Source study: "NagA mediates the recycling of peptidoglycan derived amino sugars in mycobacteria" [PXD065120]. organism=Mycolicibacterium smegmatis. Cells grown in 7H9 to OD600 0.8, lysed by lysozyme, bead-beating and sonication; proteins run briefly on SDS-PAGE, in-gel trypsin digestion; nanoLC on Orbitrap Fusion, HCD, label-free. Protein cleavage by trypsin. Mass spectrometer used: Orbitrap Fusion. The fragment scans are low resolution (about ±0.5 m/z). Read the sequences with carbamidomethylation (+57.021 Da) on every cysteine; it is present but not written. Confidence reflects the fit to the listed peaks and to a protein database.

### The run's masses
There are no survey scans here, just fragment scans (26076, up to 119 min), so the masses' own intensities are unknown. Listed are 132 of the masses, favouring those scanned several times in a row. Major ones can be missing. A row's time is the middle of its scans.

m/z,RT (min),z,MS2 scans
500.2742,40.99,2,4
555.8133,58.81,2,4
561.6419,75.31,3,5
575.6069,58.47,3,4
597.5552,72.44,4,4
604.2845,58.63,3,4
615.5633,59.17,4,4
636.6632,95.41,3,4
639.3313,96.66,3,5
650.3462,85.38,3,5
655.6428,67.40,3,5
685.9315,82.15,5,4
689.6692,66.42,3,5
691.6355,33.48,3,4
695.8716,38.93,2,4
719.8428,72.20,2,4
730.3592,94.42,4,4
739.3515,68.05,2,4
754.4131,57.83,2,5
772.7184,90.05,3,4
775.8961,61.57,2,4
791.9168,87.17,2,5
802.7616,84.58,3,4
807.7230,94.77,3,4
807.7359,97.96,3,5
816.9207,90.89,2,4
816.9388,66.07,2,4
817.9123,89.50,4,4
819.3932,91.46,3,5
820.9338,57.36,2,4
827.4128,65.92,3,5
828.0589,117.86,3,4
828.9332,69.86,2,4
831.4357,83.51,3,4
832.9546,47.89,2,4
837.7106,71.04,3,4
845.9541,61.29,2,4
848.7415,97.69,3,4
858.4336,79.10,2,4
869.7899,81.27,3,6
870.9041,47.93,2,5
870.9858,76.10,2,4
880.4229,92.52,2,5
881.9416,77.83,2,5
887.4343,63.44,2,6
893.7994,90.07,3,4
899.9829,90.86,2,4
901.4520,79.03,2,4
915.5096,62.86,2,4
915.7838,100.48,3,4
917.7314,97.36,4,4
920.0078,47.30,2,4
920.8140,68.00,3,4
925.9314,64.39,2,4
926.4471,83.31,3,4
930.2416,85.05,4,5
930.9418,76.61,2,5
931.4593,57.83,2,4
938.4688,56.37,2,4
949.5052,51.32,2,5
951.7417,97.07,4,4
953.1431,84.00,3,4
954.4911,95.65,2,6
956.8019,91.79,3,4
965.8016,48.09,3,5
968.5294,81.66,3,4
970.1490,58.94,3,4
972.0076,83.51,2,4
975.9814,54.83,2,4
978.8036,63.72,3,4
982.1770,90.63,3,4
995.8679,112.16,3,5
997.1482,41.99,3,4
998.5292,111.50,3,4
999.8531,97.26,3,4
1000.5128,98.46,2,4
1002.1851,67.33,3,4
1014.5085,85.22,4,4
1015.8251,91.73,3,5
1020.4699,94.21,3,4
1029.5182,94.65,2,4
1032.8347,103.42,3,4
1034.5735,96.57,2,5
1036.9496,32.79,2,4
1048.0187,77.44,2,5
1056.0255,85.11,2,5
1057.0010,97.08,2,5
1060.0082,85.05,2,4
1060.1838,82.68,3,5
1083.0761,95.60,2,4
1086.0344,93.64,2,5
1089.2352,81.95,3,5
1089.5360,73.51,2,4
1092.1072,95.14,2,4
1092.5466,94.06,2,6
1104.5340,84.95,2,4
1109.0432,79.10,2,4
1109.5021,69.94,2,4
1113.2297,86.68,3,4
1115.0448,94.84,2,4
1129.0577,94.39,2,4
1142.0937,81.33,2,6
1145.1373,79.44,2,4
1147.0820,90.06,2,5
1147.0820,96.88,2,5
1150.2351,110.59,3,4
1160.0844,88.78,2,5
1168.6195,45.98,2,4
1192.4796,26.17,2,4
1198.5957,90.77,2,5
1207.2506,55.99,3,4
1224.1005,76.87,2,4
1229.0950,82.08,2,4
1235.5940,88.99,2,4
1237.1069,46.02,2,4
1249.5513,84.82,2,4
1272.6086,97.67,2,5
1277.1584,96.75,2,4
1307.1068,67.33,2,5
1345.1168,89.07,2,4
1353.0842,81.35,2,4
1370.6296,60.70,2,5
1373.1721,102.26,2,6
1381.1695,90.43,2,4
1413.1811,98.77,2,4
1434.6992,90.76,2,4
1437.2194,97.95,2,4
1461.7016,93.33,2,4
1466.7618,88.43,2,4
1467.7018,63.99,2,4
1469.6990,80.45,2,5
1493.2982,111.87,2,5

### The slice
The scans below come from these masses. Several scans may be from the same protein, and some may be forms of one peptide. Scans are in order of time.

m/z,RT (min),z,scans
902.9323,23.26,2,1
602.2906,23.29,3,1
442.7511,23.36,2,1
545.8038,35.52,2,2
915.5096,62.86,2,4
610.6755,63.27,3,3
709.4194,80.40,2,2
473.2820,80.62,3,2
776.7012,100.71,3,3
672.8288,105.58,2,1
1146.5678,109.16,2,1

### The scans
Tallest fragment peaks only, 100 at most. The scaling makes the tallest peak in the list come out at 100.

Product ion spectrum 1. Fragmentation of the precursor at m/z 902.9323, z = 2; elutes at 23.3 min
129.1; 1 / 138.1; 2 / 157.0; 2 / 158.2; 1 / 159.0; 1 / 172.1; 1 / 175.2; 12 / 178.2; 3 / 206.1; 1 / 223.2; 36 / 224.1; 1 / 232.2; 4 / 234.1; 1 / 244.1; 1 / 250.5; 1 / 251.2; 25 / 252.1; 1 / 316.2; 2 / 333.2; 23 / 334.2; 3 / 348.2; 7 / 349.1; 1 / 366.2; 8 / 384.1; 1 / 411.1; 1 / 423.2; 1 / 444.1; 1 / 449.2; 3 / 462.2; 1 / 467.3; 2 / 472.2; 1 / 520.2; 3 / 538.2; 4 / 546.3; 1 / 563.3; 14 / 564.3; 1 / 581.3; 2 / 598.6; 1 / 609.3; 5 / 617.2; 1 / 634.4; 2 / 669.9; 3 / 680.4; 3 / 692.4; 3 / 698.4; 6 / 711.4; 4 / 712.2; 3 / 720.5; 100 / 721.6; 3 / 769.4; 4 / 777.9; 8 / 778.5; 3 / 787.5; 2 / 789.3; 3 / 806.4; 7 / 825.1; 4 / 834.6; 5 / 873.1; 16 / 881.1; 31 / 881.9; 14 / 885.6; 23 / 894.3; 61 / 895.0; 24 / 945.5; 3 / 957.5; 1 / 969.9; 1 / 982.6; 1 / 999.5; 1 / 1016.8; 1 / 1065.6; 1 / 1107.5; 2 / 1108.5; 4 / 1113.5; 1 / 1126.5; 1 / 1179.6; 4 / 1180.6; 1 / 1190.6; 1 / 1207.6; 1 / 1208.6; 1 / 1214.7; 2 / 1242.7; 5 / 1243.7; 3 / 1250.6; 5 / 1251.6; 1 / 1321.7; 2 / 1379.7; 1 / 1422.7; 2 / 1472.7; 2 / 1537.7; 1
Suggested sequence: HIDTAAAYRNETETGR, 99%
Source protein: Aldo-keto reductase MSMEG_2408/MSMEI_2347 (MSMEG_2408, A0QV10)
Fragment matches:
175.2	y1+
223.2	a2+
232.2	y2+
251.2	b2+
316.2	y3-NH3+
333.2	y3+
348.2	b3-H2O+
366.2	b3+
449.2	b4-H2O+
462.2	y4+
467.3	b4+
520.2	b5-H2O+
538.2	b5+
563.3	y5+
564.3	y5+ M+1
609.3	b6+
669.9	y12++
680.4	b7+
692.4	y6+
711.4	y13-H2O++
720.5	y13++
777.9	y14++
789.3	y7-NH3+
806.4	y7+
834.6	y15++
894.3	precursor-H2O++
945.5	y8-NH3+
999.5	b9+
1108.5	y9-NH3+
1179.6	y10-NH3+
1180.6	y10-NH3+ M+1
1214.7	a11+
1242.7	b11+
1243.7	b11+ M+1
1250.6	y11-NH3+
1251.6	y11-NH3+ M+1
1321.7	y12-NH3+
1472.7	b13+

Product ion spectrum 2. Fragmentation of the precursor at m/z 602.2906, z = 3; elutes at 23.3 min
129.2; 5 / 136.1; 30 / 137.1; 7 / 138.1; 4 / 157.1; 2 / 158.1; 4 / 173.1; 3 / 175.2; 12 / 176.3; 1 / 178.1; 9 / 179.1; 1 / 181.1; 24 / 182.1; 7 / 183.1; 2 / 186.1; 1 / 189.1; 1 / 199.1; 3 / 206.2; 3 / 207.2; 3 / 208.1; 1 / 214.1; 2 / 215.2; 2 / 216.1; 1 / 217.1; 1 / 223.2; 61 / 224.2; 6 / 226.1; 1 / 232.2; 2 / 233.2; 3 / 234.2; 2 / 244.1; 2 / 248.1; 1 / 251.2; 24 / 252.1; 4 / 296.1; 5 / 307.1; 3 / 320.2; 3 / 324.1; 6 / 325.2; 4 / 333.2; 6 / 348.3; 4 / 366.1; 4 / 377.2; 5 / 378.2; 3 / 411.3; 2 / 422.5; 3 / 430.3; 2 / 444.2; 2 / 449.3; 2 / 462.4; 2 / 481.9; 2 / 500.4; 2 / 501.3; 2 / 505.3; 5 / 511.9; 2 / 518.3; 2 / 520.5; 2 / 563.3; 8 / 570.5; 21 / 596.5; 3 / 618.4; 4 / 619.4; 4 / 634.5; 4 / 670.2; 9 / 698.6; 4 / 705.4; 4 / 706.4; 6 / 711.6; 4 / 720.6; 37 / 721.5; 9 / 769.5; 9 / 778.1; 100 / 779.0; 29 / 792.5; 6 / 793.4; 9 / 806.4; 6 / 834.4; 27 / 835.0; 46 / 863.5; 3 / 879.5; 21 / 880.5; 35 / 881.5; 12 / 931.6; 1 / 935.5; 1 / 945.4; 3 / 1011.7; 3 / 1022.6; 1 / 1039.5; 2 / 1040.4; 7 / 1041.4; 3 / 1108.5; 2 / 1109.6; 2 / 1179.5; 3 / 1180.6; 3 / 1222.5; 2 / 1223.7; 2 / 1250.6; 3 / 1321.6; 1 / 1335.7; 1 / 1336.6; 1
The same neutral mass as scan 1, at another charge and at about the same time. Recurring here: scan 1's y1+, y3+, y5+, y7+, y12++, y13++, y14++ and y15++.
Suggested sequence: HIDTAAAYRNETETGR, 99%
Source protein: Aldo-keto reductase MSMEG_2408/MSMEI_2347 (MSMEG_2408, A0QV10)
Fragment matches:
136.1	imm Y
175.2	y1+
215.2	y2-NH3+
223.2	a2+
233.2	b2-H2O+
251.2	b2+
333.2	y3+
348.3	b3-H2O+
366.1	b3+
481.9	y8++
500.4	b9++
563.3	y5+
634.5	y11++
670.2	y12++
720.6	y13++
778.1	y14++
806.4	y7+
834.4	y15++

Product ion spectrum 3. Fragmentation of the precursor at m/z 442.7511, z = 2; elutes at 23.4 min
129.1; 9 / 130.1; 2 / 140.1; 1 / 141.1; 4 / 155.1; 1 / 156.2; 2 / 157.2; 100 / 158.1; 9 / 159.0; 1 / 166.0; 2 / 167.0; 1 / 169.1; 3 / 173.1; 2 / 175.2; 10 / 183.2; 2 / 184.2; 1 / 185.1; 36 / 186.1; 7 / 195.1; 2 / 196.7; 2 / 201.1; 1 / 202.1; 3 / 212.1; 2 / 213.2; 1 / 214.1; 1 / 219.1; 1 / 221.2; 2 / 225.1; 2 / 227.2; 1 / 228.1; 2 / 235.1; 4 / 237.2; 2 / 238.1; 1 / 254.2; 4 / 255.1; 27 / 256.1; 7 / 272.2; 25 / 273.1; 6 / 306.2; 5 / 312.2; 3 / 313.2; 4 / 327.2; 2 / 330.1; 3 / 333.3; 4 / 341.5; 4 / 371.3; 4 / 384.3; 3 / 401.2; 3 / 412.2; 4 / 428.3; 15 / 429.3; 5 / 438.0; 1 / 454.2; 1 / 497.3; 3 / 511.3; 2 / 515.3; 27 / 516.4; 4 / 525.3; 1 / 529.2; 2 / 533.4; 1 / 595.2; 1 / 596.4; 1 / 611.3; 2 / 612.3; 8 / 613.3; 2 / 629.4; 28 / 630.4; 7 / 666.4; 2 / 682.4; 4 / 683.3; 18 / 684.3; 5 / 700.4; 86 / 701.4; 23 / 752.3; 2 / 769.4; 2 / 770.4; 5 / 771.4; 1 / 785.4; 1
Suggested sequence: AIANSGVPR, 99%
Source protein: Aldo-keto reductase MSMEG_2408/MSMEI_2347 (MSMEG_2408, A0QV10)
Fragment matches:
157.2	a2+
175.2	y1+
185.1	b2+
254.2	y2-H2O+
255.1	y2-NH3+
256.1	b3+
272.2	y2+
371.3	y3+
428.3	y4+
515.3	y5+
516.4	y5+ M+1
612.3	y6-NH3+
629.4	y6+
630.4	y6+ M+1
683.3	y7-NH3+
684.3	y7-NH3+ M+1
700.4	y7+
701.4	y7+ M+1

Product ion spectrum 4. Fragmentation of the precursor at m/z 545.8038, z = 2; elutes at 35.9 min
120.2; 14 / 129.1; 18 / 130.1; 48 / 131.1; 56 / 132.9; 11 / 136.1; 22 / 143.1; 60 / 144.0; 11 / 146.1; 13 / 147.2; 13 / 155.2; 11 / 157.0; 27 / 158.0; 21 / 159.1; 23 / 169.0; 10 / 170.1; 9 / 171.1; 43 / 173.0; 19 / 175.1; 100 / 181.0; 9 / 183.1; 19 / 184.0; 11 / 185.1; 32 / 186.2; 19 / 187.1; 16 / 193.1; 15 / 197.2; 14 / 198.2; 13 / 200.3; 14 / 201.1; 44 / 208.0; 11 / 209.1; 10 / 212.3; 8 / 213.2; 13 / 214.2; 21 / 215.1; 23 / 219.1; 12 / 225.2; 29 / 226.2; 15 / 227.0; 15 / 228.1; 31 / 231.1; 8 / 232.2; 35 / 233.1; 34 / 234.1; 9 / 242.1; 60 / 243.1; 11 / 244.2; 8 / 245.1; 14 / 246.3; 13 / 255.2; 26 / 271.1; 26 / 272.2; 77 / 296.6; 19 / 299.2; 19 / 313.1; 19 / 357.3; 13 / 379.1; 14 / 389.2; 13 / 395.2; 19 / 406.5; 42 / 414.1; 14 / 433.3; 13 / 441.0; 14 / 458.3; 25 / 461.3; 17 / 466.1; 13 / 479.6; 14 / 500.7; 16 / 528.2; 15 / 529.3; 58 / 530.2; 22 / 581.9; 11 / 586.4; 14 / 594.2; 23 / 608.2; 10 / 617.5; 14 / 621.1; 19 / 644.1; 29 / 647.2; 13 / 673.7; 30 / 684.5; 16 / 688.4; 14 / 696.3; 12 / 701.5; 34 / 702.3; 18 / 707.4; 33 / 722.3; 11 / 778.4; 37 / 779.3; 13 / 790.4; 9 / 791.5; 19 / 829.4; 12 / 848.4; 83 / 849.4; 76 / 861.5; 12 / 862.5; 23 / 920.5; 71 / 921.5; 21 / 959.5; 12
Suggested sequence: AVAAALQAGYR, 99%
Source protein: Aldo-keto reductase MSMEG_2408/MSMEI_2347 (MSMEG_2408, A0QV10)
Fragment matches:
136.1	imm Y
143.1	a2+
171.1	b2+
175.1	y1+
214.2	a3+
242.1	b3+
313.1	b4+
395.2	y3+
466.1	y4+
594.2	y5+
707.4	y6+
778.4	y7+
779.3	y7+ M+1
849.4	y8+
920.5	y9+
921.5	y9+ M+1

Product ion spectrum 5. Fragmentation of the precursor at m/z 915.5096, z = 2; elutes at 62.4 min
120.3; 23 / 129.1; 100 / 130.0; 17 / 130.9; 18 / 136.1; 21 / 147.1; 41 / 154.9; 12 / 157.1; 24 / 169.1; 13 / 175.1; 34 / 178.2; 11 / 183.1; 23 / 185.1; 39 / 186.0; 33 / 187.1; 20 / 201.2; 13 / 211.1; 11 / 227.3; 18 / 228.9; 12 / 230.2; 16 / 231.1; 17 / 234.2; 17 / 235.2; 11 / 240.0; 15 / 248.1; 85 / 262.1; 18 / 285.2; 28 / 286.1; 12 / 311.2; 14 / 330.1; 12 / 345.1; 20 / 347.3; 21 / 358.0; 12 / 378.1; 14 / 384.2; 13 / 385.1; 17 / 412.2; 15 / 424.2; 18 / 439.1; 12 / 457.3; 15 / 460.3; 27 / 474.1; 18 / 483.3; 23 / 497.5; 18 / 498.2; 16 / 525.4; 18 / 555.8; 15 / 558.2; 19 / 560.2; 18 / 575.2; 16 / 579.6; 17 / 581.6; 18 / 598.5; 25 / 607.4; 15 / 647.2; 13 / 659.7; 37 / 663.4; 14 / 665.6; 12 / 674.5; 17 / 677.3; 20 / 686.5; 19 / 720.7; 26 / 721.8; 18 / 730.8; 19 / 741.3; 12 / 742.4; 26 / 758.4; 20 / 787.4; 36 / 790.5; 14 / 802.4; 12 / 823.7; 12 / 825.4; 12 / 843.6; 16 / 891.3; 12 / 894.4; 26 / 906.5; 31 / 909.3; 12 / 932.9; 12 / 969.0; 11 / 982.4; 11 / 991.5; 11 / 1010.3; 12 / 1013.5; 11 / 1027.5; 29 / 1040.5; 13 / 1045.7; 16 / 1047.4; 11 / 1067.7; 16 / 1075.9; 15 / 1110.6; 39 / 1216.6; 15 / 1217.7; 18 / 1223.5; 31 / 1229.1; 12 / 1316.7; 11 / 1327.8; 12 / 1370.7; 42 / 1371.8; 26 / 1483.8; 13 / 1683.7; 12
Compared with scan 3, the neutral mass is about 945.52 Da heavier. The peaks in common include that scan's b2+. Moved by the same mass: that scan's y2+ to 1217.7 (y10+ here), y3+ to 1316.7 (y11+ here).
Suggested sequence: AIANSGVPREDIFLVTK, 99%
Source protein: Aldo-keto reductase MSMEG_2408/MSMEI_2347 (MSMEG_2408, A0QV10)
Fragment matches:
129.1	y1-H2O+
147.1	y1+
157.1	a2+
185.1	b2+
230.2	y2-H2O+
231.1	y2-NH3+
248.1	y2+
347.3	y3+
457.3	b5+
460.3	y4+
607.4	y5+
906.5	precursor-H2O++
1110.6	b11+
1217.7	y10+
1223.5	b12+
1316.7	y11+
1370.7	b13+
1371.8	b13+ M+1
1483.8	b14+

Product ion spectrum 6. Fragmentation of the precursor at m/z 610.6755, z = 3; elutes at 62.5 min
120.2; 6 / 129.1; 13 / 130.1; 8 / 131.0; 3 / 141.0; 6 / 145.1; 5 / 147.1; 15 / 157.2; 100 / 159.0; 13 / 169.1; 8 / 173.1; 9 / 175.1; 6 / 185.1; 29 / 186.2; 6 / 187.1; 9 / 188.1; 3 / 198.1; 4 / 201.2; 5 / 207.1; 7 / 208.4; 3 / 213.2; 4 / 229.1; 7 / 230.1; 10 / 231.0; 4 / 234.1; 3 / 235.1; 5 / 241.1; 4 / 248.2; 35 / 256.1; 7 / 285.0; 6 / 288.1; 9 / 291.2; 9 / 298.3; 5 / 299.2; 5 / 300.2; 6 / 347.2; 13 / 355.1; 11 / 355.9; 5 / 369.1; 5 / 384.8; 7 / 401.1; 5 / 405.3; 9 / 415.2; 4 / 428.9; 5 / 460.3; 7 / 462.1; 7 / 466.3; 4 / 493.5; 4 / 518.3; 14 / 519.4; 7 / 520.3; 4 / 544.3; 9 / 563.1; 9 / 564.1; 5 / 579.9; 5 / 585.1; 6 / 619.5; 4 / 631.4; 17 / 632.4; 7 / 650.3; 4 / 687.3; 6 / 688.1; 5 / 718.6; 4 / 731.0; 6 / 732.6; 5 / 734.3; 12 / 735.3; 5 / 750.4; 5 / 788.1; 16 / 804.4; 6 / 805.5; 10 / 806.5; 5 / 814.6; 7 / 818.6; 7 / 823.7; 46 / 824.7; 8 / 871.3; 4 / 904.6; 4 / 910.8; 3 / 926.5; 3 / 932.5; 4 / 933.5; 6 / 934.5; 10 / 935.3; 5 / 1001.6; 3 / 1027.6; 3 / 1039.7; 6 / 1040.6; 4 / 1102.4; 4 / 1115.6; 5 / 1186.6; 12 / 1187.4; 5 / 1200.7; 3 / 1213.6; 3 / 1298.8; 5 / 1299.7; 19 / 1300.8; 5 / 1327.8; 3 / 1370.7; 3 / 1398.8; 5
Same neutral mass as scan 5, at another charge and at about the same time. The peaks in common include scan 5's b2+, b13+, y1+, y2+, y3+ and y4+.
Suggested sequence: AIANSGVPREDIFLVTK, 99%
Source protein: Aldo-keto reductase MSMEG_2408/MSMEI_2347 (MSMEG_2408, A0QV10)
Fragment matches:
120.2	imm F
129.1	y1-H2O+
147.1	y1+
157.2	a2+
185.1	b2+
230.1	y2-H2O+
248.2	y2+
256.1	b3+
347.2	y3+
460.3	y4+
731.0	y13++
788.1	y14++
823.7	y15++
1299.7	y11-NH3+
1300.8	y11-NH3+ M+1
1370.7	b13+

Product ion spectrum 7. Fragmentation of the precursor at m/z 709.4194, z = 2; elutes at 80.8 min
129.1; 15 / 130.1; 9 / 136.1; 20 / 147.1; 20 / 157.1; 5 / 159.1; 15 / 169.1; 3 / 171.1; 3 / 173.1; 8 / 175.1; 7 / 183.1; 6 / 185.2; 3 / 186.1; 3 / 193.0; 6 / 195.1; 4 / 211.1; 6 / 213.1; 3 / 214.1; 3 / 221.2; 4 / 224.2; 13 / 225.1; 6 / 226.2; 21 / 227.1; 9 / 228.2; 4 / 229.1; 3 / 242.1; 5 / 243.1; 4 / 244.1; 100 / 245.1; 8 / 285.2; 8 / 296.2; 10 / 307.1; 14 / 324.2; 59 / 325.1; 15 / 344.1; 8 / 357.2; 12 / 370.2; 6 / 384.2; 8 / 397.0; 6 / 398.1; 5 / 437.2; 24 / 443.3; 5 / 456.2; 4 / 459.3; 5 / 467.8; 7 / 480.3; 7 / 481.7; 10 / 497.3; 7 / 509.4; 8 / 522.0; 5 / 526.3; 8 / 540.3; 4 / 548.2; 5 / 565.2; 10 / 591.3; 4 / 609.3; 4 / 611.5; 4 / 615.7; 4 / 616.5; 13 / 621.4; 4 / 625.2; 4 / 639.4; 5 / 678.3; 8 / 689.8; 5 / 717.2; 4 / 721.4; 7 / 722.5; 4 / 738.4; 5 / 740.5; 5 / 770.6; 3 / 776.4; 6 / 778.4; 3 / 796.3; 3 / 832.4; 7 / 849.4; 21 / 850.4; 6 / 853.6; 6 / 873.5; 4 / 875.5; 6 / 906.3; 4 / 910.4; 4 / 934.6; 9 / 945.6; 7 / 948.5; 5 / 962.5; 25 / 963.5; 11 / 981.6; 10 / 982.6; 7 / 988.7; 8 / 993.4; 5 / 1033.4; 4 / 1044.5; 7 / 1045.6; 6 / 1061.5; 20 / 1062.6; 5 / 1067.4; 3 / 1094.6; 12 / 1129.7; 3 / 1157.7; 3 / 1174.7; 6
Suggested sequence: WHIQLGNIVIPK, 99%
Source protein: Aldo-keto reductase MSMEG_2408/MSMEI_2347 (MSMEG_2408, A0QV10)
Fragment matches:
129.1	y1-H2O+
147.1	y1+
226.2	y2-H2O+
244.1	y2+
296.2	a2+
307.1	b2-NH3+
324.2	b2+
357.2	y3+
437.2	b3+
456.2	y4+
548.2	b4-NH3+
565.2	b4+
616.5	y11++
678.3	b5+
740.5	y7+
832.4	b7-NH3+
849.4	b7+
850.4	b7+ M+1
853.6	y8+
962.5	b8+
963.5	b8+ M+1
981.6	y9+
982.6	y9+ M+1
1044.5	b9-NH3+
1061.5	b9+
1062.6	b9+ M+1
1094.6	y10+
1174.7	b10+

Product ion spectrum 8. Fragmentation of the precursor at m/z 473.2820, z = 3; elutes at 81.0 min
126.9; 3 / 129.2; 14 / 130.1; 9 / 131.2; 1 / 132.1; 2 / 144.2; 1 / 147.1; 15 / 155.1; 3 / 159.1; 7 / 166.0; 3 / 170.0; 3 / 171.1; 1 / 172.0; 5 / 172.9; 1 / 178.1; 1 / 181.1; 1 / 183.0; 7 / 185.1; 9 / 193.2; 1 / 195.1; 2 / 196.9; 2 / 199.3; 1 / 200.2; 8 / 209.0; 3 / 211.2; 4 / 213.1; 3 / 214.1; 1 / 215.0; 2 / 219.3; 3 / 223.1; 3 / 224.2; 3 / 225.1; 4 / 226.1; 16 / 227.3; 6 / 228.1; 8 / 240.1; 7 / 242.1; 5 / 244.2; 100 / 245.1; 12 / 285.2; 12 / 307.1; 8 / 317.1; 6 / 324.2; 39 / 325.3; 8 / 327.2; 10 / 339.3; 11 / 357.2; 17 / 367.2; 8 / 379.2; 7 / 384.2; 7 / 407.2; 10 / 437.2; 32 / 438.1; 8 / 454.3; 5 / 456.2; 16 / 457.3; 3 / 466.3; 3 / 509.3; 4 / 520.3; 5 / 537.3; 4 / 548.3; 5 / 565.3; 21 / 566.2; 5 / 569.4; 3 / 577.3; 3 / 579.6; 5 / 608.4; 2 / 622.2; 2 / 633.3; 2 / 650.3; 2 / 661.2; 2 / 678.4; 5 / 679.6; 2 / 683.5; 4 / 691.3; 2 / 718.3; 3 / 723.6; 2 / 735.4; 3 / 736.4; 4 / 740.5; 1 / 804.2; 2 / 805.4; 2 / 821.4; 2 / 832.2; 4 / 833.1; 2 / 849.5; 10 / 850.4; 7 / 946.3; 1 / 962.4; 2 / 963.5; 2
Same neutral mass as scan 7, in a different charge state and at about the same time. The peaks in common include that scan's b4+, b5+, b7+, y1+, y2+, y3+, y4+ and y7+.
Suggested sequence: WHIQLGNIVIPK, 99%
Source protein: Aldo-keto reductase MSMEG_2408/MSMEI_2347 (MSMEG_2408, A0QV10)
Fragment matches:
129.2	y1-H2O+
147.1	y1+
226.1	y2-H2O+
244.2	y2+
285.2	y5++
324.2	b2+
339.3	y3-H2O+
357.2	y3+
437.2	b3+
438.1	b3+ M+1
456.2	y4+
457.3	y4+ M+1
565.3	b4+
566.2	b4+ M+1
569.4	y5+
678.4	b5+
679.6	b5+ M+1
683.5	y6+
735.4	b6+
740.5	y7+
849.5	b7+
850.4	b7+ M+1

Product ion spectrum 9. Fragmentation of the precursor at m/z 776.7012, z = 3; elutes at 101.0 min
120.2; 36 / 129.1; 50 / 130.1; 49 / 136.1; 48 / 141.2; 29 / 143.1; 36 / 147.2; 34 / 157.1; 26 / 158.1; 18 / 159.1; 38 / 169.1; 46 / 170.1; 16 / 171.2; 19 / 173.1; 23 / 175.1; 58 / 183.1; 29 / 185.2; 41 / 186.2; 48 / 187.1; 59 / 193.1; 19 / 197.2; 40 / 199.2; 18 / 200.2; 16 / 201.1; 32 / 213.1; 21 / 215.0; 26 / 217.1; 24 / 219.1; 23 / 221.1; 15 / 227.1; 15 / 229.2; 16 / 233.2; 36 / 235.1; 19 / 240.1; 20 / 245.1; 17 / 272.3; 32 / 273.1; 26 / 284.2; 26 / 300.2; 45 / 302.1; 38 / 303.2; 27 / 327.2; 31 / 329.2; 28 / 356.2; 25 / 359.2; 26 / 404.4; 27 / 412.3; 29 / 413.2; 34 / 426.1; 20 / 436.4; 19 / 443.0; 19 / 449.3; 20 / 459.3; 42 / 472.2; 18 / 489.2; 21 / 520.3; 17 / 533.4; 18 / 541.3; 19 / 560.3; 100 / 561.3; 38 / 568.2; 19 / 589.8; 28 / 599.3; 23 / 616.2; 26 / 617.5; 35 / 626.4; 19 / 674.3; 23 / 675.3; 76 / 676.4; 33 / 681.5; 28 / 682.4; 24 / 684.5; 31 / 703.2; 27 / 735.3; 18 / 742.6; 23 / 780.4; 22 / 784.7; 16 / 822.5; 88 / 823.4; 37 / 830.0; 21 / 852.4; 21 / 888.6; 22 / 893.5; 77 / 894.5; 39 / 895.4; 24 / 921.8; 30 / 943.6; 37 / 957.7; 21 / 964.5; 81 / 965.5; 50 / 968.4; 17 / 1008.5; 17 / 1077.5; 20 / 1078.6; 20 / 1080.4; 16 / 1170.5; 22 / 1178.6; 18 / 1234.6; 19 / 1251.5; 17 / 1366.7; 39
Suggested sequence: LWNSDQGYDATLAAFDASVQR, 99%
Source protein: Aldo-keto reductase MSMEG_2408/MSMEI_2347 (MSMEG_2408, A0QV10)
Fragment matches:
120.2	imm F
136.1	imm Y
159.1	imm W
175.1	y1+
245.1	y4++
272.3	a2+
300.2	b2+
303.2	y2+
489.2	y4+
560.3	y5+
561.3	y5+ M+1
589.8	y11++
616.2	b5+
617.5	b11-H2O++
626.4	b11++
675.3	y6+
676.4	y6+ M+1
822.5	y7+
823.4	y7+ M+1
893.5	y8+
894.5	y8+ M+1
964.5	y9+
965.5	y9+ M+1
1077.5	y10+ or b20++
1178.6	y11+
1251.5	b11+

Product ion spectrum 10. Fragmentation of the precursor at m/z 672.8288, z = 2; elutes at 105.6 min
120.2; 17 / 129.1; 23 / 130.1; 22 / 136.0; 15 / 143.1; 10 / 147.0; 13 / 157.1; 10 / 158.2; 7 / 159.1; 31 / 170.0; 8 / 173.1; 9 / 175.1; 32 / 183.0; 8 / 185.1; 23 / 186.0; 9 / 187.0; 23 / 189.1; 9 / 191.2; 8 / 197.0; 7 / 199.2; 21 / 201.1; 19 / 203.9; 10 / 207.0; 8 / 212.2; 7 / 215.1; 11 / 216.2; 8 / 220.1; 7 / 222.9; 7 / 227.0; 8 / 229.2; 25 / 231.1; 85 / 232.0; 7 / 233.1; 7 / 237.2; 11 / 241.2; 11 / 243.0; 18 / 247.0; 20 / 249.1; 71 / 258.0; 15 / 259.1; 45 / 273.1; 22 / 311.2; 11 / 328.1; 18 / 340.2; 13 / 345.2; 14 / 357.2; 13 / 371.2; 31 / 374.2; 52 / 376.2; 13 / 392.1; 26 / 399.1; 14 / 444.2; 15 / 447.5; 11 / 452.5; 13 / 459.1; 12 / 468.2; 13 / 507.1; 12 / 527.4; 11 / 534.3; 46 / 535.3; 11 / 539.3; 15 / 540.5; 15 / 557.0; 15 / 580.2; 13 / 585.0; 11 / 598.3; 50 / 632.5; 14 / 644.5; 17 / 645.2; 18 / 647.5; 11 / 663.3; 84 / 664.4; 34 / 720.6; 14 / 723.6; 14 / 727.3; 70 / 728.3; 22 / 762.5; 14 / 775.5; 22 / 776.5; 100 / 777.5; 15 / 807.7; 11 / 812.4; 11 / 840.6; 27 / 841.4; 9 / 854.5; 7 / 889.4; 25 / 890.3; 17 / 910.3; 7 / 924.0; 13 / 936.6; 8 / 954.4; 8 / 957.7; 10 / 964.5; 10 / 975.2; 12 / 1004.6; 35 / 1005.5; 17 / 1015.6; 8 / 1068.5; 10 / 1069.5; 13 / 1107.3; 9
Suggested sequence: EFDLLEYLM[Oxidation]R, 99%
Source protein: Sensory transduction protein RegX3 (regX3, Q9F868)
Fragment matches:
120.2	imm F
136.0	imm Y
157.1	y1-H2O+
175.1	y1+
249.1	a2+
259.1	b2-H2O+
374.2	b3-H2O+
392.1	b3+
598.3	y4+
727.3	y5+
728.3	y5+ M+1
840.6	y6+
841.4	y6+ M+1
910.3	b7+
936.6	y7-NH3+
1068.5	y8+

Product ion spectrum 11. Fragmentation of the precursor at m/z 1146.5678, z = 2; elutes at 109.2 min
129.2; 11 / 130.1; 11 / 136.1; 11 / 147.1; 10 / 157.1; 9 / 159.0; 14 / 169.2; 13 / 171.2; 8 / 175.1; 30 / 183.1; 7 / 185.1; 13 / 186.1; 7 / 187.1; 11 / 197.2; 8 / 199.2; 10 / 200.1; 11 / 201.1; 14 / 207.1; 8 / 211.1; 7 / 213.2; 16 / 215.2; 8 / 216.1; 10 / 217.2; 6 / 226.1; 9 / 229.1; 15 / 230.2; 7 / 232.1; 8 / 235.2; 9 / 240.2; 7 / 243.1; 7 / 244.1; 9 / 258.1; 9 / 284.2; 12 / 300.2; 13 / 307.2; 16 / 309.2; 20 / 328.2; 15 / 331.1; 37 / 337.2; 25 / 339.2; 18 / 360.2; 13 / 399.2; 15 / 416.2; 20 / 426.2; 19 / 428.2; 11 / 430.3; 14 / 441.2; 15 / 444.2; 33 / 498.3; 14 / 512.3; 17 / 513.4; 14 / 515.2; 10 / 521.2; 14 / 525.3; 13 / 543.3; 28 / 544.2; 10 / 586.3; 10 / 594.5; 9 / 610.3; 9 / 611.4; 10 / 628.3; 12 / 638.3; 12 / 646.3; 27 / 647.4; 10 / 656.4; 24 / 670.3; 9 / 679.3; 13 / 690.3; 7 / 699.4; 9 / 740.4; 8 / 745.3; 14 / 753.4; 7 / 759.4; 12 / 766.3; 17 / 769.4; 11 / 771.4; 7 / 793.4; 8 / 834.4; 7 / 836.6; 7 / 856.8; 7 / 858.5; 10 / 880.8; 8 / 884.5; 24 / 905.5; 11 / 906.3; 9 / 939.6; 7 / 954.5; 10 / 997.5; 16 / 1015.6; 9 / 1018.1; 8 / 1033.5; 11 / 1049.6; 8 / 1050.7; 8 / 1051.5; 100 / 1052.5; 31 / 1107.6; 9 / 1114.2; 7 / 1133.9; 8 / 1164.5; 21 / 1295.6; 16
Suggested sequence: SGADIVLLDLMLPGMSGTDVCK, 99%
Source protein: Sensory transduction protein RegX3 (regX3, Q9F868)
Fragment matches:
129.2	y1-H2O+
147.1	y1+
216.1	b3+
307.2	y2+
331.1	b4+
416.2	a5+
426.2	b5-H2O+
444.2	b5+
515.2	a6+
521.2	y4+
525.3	b6-H2O+
543.3	b6+
544.2	b6+ M+1
628.3	a7+
638.3	b7-H2O+
656.4	b7+
679.3	y6+
753.4	y14-H2O++
766.3	y7+
769.4	b8+
884.5	b9+
954.5	y9+
997.5	b10+
1033.5	y10-H2O+
1051.5	y10+
1052.5	y10+ M+1
1164.5	y11+
1295.6	y12+

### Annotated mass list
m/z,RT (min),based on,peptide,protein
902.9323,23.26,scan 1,HIDTAAAYRNETETGR,MSMEG_2408
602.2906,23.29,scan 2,HIDTAAAYRNETETGR,MSMEG_2408
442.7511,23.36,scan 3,AIANSGVPR,MSMEG_2408
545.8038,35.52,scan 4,AVAAALQAGYR,MSMEG_2408
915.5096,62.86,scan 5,AIANSGVPREDIFLVTK,MSMEG_2408
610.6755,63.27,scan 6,AIANSGVPREDIFLVTK,MSMEG_2408
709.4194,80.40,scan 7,WHIQLGNIVIPK,MSMEG_2408
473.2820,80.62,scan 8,WHIQLGNIVIPK,MSMEG_2408
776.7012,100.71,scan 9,LWNSDQGYDATLAAFDASVQR,MSMEG_2408
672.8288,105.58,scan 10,EFDLLEYLM[Oxidation]R,regX3
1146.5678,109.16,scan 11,SGADIVLLDLMLPGMSGTDVCK,regX3

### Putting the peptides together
- Scans 1, 2, 3, 4, 5, 6, 7, 8 and 9: 6 peptides of Aldo-keto reductase MSMEG_2408/MSMEI_2347 (MSMEG_2408, A0QV10). These scans cover residues 31-95 and 218-229 of its 275 residues.
- Scans 10 and 11: 2 peptides of Sensory transduction protein RegX3 (regX3, Q9F868). These scans cover residues 44-65 and 159-168 of its 228 residues.